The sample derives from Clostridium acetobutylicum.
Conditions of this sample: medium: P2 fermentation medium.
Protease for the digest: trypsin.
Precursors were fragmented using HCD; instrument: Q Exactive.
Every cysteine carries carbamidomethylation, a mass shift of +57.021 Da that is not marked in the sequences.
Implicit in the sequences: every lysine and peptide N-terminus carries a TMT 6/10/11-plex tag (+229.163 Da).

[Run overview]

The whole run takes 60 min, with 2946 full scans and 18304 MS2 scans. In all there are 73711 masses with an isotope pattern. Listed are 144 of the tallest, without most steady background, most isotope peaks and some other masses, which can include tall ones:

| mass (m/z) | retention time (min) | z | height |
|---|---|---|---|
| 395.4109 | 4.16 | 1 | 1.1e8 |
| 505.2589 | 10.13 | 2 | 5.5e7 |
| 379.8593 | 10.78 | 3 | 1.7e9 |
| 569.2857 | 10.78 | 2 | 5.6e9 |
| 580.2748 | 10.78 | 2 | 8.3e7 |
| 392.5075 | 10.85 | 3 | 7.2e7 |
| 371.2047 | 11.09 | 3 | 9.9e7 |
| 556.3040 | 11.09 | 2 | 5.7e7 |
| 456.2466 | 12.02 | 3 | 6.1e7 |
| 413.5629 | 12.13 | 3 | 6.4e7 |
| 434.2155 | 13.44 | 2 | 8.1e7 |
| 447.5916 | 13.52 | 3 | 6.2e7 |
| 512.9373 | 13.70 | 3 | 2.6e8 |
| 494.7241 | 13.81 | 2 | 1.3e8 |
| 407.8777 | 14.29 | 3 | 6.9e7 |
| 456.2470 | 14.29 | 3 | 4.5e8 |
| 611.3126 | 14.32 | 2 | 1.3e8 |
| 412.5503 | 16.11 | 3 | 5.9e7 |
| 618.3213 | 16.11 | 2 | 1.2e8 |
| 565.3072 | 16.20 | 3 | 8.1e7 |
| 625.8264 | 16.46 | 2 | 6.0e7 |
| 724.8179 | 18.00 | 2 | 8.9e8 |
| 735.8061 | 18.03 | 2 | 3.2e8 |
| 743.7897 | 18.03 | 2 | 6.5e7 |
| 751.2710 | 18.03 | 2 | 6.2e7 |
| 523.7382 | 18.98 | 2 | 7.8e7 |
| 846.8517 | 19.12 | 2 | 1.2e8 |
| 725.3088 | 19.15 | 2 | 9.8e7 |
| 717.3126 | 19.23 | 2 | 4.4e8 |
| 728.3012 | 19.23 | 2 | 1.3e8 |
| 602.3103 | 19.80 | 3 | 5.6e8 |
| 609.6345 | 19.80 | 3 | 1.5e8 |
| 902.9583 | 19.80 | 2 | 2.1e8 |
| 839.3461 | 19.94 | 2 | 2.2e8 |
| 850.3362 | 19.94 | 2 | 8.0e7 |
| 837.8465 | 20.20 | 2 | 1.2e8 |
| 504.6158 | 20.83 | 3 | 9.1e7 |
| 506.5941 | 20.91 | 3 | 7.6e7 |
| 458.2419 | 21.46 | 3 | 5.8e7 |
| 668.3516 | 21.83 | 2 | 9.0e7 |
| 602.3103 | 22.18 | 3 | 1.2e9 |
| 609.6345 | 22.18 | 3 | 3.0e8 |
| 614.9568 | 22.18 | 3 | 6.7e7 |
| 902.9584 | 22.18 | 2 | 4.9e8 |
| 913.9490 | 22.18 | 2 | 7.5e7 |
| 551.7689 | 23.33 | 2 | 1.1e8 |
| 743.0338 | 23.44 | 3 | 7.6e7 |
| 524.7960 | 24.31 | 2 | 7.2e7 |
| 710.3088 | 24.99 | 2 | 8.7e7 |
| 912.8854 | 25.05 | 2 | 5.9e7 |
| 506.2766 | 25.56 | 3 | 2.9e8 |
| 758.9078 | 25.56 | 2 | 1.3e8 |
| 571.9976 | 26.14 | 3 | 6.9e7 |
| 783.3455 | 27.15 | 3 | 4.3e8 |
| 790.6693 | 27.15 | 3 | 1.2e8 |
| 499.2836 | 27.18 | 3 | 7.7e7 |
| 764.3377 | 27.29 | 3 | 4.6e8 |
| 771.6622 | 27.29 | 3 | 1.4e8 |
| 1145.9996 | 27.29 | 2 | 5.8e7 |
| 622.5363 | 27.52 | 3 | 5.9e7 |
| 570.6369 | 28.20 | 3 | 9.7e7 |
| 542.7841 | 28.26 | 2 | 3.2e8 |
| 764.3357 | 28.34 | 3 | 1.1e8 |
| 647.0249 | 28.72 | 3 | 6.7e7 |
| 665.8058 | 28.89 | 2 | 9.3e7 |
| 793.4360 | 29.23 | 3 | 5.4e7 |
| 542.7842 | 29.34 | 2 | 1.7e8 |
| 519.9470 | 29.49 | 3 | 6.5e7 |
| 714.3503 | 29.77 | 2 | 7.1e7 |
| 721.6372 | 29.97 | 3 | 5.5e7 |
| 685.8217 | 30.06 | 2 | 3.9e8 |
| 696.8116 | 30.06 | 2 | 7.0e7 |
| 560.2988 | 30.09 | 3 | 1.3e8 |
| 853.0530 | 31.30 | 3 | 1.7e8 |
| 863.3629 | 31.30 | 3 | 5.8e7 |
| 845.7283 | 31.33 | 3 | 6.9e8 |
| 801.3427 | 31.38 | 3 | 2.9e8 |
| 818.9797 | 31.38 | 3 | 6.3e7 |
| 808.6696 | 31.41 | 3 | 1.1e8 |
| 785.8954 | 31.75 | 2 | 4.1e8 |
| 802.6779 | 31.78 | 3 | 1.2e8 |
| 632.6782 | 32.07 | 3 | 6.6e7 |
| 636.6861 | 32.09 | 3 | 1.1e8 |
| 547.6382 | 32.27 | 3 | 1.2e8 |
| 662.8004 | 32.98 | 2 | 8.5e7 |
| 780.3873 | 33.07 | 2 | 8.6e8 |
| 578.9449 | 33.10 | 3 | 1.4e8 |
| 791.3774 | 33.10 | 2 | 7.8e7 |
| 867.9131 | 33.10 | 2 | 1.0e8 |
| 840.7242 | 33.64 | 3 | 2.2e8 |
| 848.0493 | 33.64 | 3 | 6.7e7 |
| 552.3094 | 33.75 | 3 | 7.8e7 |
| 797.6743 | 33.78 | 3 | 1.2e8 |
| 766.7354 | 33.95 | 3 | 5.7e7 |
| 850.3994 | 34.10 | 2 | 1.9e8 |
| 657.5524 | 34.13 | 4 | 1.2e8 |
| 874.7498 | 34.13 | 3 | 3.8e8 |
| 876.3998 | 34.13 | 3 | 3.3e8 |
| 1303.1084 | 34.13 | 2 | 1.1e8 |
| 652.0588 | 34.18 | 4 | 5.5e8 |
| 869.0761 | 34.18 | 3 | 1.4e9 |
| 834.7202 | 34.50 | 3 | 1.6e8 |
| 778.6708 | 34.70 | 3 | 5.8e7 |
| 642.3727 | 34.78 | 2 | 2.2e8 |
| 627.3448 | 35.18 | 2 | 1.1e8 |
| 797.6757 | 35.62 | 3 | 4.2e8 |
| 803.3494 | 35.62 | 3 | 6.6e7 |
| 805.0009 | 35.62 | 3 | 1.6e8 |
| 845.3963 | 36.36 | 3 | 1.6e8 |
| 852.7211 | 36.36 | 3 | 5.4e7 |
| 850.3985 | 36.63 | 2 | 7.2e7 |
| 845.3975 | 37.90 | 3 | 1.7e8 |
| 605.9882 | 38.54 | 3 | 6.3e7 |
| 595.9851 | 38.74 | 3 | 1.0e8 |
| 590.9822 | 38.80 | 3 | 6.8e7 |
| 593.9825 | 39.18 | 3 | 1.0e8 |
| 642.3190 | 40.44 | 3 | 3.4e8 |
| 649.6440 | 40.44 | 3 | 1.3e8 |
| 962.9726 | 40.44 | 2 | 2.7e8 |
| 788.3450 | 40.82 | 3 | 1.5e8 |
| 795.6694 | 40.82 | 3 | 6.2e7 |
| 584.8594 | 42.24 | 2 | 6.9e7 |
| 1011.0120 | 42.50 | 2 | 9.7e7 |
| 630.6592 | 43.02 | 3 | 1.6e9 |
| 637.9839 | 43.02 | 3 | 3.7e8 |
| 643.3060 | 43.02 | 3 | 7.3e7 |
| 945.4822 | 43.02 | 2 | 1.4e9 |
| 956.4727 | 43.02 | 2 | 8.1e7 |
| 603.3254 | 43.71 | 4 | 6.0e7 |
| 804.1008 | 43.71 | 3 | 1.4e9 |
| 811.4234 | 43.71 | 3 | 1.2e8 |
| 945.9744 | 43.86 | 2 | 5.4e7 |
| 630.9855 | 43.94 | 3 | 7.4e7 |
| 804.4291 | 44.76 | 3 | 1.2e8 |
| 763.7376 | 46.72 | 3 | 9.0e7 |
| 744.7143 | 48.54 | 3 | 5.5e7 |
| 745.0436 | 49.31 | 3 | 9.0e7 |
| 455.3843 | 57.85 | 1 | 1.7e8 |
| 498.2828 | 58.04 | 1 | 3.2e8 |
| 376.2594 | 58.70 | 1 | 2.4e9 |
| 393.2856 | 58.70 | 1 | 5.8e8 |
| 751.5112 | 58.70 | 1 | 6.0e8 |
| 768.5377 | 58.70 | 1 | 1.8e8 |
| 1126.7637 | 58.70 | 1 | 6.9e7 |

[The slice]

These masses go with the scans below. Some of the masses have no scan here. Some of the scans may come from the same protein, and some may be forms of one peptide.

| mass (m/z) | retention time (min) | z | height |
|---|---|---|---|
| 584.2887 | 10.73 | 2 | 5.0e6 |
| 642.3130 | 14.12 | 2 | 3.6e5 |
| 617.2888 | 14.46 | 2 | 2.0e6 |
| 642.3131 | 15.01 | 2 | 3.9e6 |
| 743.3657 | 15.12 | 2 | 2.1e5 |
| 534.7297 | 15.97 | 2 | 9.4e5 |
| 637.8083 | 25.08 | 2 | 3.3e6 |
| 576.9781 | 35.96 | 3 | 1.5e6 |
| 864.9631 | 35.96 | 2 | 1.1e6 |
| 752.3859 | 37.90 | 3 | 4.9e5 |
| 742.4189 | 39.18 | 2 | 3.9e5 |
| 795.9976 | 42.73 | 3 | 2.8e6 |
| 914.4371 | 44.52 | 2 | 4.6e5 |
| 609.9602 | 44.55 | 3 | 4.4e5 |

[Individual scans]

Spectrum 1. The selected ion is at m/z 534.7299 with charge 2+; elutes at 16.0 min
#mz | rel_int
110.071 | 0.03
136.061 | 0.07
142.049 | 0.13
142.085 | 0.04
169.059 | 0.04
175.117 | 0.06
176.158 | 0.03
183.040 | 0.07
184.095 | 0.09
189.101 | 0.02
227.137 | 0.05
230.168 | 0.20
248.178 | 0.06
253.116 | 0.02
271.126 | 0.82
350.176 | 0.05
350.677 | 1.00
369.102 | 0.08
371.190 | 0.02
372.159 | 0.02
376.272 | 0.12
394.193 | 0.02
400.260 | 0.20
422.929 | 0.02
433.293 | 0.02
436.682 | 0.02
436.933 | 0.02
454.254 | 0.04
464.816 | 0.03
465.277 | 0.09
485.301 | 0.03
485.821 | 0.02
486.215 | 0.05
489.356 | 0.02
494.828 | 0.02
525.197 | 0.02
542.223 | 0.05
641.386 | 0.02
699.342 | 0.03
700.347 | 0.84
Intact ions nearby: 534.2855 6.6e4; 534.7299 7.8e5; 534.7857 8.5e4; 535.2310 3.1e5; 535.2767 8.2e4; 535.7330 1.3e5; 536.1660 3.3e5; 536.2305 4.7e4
Best candidate: unassigned

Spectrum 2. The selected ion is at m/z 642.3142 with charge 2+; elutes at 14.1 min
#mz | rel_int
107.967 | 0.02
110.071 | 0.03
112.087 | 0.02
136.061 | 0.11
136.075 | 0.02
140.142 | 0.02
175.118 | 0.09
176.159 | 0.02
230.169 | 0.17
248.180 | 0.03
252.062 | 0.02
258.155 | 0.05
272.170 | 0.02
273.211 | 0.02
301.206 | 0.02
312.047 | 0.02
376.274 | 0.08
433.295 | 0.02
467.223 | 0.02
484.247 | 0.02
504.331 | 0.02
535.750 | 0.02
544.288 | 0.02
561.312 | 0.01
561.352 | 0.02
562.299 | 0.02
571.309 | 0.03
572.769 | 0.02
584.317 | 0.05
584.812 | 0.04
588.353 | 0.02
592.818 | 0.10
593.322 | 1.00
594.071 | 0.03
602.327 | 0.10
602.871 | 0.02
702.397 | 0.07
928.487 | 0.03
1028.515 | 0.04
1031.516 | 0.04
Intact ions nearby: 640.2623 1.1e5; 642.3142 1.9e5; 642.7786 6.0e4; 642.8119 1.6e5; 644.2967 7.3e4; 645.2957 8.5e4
Best candidate: ATSVNPET[+79.9663]R (0.98)
Identified fragments:
ion	m/z
imm(R-17)	112.087
y1	175.118
whole tag	230.169
y2-98	258.155
a1	273.211
b1	301.206
y4-98	484.247
b4	588.353
precursor-98^2	593.322
b5	702.397
b7	928.487

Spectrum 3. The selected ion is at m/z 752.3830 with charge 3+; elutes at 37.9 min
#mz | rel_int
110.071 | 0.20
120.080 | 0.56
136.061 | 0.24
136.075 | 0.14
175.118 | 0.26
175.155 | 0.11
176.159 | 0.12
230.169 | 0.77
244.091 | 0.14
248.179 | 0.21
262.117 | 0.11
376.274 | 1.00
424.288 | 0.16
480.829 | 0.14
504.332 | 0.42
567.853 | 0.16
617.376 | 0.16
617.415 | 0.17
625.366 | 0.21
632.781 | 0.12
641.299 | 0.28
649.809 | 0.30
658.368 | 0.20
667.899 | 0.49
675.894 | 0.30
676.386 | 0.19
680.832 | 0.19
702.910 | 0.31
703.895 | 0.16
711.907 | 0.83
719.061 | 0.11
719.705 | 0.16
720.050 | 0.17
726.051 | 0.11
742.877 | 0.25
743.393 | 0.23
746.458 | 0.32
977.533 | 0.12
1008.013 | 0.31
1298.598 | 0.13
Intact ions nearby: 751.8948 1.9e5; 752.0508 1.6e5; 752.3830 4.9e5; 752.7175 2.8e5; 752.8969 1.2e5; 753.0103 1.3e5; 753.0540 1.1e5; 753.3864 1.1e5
Best candidate: INSNLS[+79.9663]NNDDIELQK (0.90)
Identified fragments:
ion	m/z
whole tag	230.169
y1	376.274
y2	504.332
y3	617.415
b4	658.368
y4	746.458

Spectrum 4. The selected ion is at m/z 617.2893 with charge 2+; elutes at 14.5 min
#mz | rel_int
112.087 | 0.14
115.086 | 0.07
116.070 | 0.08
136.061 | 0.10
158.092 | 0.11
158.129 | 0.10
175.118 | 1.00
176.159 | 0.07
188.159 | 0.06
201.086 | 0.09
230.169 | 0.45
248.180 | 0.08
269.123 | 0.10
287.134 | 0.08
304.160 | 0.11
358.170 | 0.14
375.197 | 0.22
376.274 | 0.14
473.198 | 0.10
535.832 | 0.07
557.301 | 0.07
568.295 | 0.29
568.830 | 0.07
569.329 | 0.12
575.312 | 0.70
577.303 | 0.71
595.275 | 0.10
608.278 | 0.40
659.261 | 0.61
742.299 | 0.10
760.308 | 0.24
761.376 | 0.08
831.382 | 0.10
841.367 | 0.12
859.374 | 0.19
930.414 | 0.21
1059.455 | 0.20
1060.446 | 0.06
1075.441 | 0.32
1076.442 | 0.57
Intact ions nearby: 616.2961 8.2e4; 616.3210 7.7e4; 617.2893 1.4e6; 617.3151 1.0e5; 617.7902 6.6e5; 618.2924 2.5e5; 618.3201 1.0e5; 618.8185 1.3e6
Best candidate: Y[+79.9663]ADTVAER (0.99)
Identified fragments:
ion	m/z
imm(R-17)	112.087
y1-17	158.092
y1	175.118
int(AE)	201.086
whole tag	230.169
y2-17	287.134
y2	304.160
y3-17	358.170
y3	375.197
b1	473.198
y5-18	557.301
precursor-98^2	568.295
y5	575.312
precursor-18^2	608.278
b3	659.261
b4-18	742.299
b4	760.308
y7	761.376
a5	831.382
b5-18	841.367
b5	859.374
b6	930.414
b7	1059.455

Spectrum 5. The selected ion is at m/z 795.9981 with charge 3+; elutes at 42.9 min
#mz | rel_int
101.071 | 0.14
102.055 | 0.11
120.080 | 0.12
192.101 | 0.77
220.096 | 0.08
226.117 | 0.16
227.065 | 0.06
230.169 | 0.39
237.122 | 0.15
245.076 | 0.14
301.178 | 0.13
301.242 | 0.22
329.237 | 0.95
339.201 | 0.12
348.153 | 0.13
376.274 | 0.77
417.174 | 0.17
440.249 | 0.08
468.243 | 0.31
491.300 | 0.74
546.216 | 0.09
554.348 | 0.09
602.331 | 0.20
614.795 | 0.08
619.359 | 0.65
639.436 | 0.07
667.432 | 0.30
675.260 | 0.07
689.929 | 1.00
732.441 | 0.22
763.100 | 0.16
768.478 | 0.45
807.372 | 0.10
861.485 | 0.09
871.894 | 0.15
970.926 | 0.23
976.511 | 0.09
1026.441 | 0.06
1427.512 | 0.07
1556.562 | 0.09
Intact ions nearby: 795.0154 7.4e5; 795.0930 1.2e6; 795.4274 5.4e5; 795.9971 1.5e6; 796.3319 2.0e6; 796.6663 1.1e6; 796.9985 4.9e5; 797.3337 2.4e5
Best candidate: unassigned

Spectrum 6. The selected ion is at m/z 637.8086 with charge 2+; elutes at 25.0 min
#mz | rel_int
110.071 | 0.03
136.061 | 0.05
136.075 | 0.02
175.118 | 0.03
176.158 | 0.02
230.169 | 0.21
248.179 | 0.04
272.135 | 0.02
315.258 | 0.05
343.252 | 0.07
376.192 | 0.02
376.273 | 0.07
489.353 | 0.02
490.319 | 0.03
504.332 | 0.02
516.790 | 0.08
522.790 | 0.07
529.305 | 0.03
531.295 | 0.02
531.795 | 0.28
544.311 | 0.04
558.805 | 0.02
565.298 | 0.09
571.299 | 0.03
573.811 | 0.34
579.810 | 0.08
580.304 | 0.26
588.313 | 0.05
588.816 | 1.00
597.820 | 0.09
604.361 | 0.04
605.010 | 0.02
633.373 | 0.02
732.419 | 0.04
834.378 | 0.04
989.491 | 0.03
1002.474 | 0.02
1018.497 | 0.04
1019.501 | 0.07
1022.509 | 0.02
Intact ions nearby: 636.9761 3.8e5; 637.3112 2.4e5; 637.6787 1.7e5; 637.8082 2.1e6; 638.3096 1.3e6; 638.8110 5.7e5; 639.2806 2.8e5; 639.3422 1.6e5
Best candidate: IFNQS[+79.9663]SRN (0.90); else IFNQSS[+79.9663]RN (0.10)
Too few site-determining ions to place the modification firmly.
Identified fragments (best match):
ion	m/z
whole tag	230.169
y2-17	272.135
a1	315.258
b1	343.252
y3	376.192
b2	490.319
b7-98^2	522.790
precursor-98^2	588.816
b3	604.361
b4	732.419
y7-98	834.378

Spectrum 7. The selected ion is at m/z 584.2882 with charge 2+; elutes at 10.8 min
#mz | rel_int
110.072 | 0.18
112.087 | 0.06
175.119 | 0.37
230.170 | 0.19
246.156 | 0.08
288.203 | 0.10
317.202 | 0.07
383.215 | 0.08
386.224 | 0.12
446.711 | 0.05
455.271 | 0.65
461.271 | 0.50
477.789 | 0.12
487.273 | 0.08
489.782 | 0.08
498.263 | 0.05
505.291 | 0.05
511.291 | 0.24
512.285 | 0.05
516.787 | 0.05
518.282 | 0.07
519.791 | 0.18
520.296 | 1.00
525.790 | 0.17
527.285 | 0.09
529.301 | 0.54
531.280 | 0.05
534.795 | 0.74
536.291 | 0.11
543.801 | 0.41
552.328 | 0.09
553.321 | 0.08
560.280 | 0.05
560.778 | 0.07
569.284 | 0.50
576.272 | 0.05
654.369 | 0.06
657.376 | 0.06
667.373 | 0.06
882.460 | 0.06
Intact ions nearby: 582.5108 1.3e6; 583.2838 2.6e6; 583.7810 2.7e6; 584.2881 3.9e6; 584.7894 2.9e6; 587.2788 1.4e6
Best candidate: not identified

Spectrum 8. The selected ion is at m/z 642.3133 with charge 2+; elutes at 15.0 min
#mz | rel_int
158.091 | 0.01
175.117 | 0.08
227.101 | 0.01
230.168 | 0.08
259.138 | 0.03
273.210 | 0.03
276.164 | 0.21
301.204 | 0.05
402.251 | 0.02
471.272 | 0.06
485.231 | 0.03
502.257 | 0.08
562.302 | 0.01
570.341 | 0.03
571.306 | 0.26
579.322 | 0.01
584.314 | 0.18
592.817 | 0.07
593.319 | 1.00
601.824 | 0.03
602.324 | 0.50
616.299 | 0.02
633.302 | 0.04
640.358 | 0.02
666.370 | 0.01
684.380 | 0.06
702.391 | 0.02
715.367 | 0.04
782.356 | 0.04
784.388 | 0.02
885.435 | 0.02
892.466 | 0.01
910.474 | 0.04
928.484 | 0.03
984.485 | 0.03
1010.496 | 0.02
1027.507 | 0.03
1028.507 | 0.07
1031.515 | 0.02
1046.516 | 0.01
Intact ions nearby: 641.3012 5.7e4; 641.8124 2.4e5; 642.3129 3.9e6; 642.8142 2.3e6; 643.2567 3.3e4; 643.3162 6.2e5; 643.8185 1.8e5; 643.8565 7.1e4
Best candidate: ATS[+79.9663]VNPETR (0.99)
Identified fragments:
ion	m/z
y1-17	158.091
y1	175.117
int(PE)	227.101
whole tag	230.168
y2-17	259.138
a1	273.210
y2	276.164
b1	301.204
b2	402.251
b3-98	471.272
y4-17	485.231
y4	502.257
b4-98	570.341
precursor-98^2	593.319
y5	616.299
precursor-18^2	633.302
b5-98	684.380
y6	715.367
b5	782.356
y7-98	784.388
y8-98	885.435
b7-98	910.474

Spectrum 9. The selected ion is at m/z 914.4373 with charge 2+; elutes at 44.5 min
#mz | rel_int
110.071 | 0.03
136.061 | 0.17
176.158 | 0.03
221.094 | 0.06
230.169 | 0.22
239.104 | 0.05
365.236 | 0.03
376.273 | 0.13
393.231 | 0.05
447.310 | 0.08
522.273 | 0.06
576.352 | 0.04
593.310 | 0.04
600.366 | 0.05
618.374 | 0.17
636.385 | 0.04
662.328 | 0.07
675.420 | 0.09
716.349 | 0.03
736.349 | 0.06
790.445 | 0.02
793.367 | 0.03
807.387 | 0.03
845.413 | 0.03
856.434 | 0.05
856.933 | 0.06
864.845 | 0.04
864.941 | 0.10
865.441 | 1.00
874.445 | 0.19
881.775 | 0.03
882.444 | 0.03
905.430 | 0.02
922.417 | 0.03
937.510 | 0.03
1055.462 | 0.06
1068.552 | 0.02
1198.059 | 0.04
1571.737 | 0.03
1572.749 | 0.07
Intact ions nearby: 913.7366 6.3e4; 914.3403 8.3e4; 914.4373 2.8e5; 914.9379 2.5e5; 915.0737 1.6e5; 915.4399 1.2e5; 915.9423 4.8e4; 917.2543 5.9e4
Best candidate: YEAS[+79.9663]MFDVEAK (0.99)
Identified fragments:
ion	m/z
whole tag	230.169
a1	365.236
y1	376.273
b1	393.231
y2	447.310
b2	522.273
y3	576.352
b3	593.310
b4-98	662.328
y4	675.420
y5	790.445
b5-98	793.367
precursor-98^2	865.441
precursor-18^2	905.430
y6	937.510
b7-98	1055.462
y7	1068.552

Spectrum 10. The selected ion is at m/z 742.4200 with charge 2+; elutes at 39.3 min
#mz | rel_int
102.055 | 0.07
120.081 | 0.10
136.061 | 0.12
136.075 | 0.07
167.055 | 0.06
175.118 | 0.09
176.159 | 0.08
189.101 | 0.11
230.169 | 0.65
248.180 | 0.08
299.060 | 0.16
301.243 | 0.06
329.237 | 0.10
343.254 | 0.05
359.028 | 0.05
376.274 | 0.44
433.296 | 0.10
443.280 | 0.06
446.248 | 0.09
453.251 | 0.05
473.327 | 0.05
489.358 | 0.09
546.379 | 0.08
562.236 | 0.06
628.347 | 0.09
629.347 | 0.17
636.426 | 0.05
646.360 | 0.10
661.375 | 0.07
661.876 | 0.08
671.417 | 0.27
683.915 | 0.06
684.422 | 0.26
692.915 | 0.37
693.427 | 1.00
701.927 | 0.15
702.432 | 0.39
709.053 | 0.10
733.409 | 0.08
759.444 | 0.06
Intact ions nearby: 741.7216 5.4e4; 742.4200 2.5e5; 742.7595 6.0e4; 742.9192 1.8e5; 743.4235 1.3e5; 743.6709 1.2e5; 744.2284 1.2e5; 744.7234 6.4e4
Best candidate: VNT[+79.9663]SNILGK (0.25); else VNTS[+79.9663]NILGK (0.20)
Too few site-determining ions to place the modification firmly.
Identified fragments (best match):
ion	m/z
whole tag	230.169
a1	301.243
b1	329.237
y1	376.274
y2	433.296
b2	443.280
y3	546.379
precursor-98^2	693.427
precursor-18^2	733.409

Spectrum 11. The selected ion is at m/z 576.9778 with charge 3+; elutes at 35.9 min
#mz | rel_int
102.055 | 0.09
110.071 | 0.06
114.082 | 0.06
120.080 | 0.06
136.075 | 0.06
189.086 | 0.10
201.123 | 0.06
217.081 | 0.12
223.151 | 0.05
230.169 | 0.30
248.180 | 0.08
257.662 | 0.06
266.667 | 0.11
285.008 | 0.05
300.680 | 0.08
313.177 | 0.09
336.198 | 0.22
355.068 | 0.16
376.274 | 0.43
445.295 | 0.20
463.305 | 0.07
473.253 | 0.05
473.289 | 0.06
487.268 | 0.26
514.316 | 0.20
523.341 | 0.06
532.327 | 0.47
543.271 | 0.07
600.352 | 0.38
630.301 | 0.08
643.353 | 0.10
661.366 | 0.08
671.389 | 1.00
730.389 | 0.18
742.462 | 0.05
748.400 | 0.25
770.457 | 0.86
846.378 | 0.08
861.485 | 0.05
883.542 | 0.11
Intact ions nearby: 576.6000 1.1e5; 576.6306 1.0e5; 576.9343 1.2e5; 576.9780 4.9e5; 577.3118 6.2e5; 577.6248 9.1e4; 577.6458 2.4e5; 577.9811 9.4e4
Best candidate: EQIAVLSESS[+79.9663]K (0.95)
Identified fragments:
ion	m/z
imm(E)	102.055
int(SE-28)	189.086
int(LS)	201.123
int(SE)	217.081
y2-98^2	223.151
whole tag	230.169
y3-98^2	266.667
y1	376.274
y2-98	445.295
b2	487.268
y3-98	532.327
y2	543.271
b3	600.352
y3	630.301
y4-98	661.366
b4	671.389
a5	742.462
y5-98	748.400
b5	770.457
y5	846.378
y6-98	861.485
b6	883.542

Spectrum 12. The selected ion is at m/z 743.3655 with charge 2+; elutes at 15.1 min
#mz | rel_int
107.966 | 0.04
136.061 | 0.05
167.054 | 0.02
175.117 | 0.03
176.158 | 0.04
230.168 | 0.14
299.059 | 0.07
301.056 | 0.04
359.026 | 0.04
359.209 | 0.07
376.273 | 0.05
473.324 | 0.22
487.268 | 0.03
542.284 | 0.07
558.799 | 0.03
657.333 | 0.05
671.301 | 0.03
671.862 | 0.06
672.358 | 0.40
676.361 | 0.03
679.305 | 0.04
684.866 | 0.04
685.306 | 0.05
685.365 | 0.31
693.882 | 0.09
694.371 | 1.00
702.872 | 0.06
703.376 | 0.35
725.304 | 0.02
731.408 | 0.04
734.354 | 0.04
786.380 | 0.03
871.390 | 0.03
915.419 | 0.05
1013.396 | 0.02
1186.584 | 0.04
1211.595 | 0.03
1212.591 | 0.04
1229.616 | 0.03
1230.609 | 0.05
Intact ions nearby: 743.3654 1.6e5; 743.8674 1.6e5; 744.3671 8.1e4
Best candidate: EQTS[+79.9663]EEPK (0.60); else EQT[+79.9663]SEEPK (0.40)
Too few site-determining ions to place the modification firmly.
Identified fragments (best match):
ion	m/z
whole tag	230.168
b1	359.209
y1	376.273
y2	473.324
b2	487.268
b4-98	657.333
precursor-98^2	694.371
y4	731.408
precursor-18^2	734.354
b5-98	786.380
b6-98	915.419
b6	1013.396

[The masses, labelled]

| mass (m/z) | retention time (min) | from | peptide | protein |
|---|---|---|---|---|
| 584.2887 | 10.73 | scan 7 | unlabelled | - |
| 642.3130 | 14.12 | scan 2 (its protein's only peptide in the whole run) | ATSVNPET[+79.9663]R | rpsM (rests on one peptide) |
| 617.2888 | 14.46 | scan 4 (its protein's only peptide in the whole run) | Y[+79.9663]ADTVAER | CA_C3713 (rests on one peptide) |
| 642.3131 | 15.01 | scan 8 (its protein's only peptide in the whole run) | ATS[+79.9663]VNPETR | rpsM (rests on one peptide) |
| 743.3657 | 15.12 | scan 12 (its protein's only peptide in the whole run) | EQTS[+79.9663]EEPK (site uncertain) | Deacethylase/dipeptidase/desuccinylase family of Zn-dependent hydrolases (Q97FL3) (rests on one peptide) |
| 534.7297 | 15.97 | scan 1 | unlabelled | - |
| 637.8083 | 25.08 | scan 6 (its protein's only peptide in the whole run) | IFNQS[+79.9663]SRN (site uncertain) | Predicted GTPase with uncharacterized domain, ortholog of T.maritima (4980952) (Q97IJ0) (rests on one peptide) |
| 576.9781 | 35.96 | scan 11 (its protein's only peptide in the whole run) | EQIAVLSESS[+79.9663]K | Uncharacterized small protein, homolog of Treponema (6136517) (Q97LL3) (rests on one peptide) |
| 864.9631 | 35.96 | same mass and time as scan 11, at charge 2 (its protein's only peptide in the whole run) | EQIAVLSESS[+79.9663]K | Uncharacterized small protein, homolog of Treponema (6136517) (Q97LL3) (rests on one peptide) |
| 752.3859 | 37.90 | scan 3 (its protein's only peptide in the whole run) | INSNLS[+79.9663]NNDDIELQK | clpX (rests on one peptide) |
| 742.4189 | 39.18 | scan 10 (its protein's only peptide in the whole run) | VNT[+79.9663]SNILGK (only a guess) | rplW, if the peptide is right (rests on one peptide) |
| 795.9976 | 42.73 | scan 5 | unlabelled | - |
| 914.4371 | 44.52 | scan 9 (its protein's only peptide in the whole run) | YEAS[+79.9663]MFDVEAK | Multimeric flavodoxin (WrbA) domain containing protein (Q97G50) (rests on one peptide) |
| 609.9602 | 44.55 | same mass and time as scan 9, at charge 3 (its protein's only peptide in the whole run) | YEAS[+79.9663]MFDVEAK | Multimeric flavodoxin (WrbA) domain containing protein (Q97G50) (rests on one peptide) |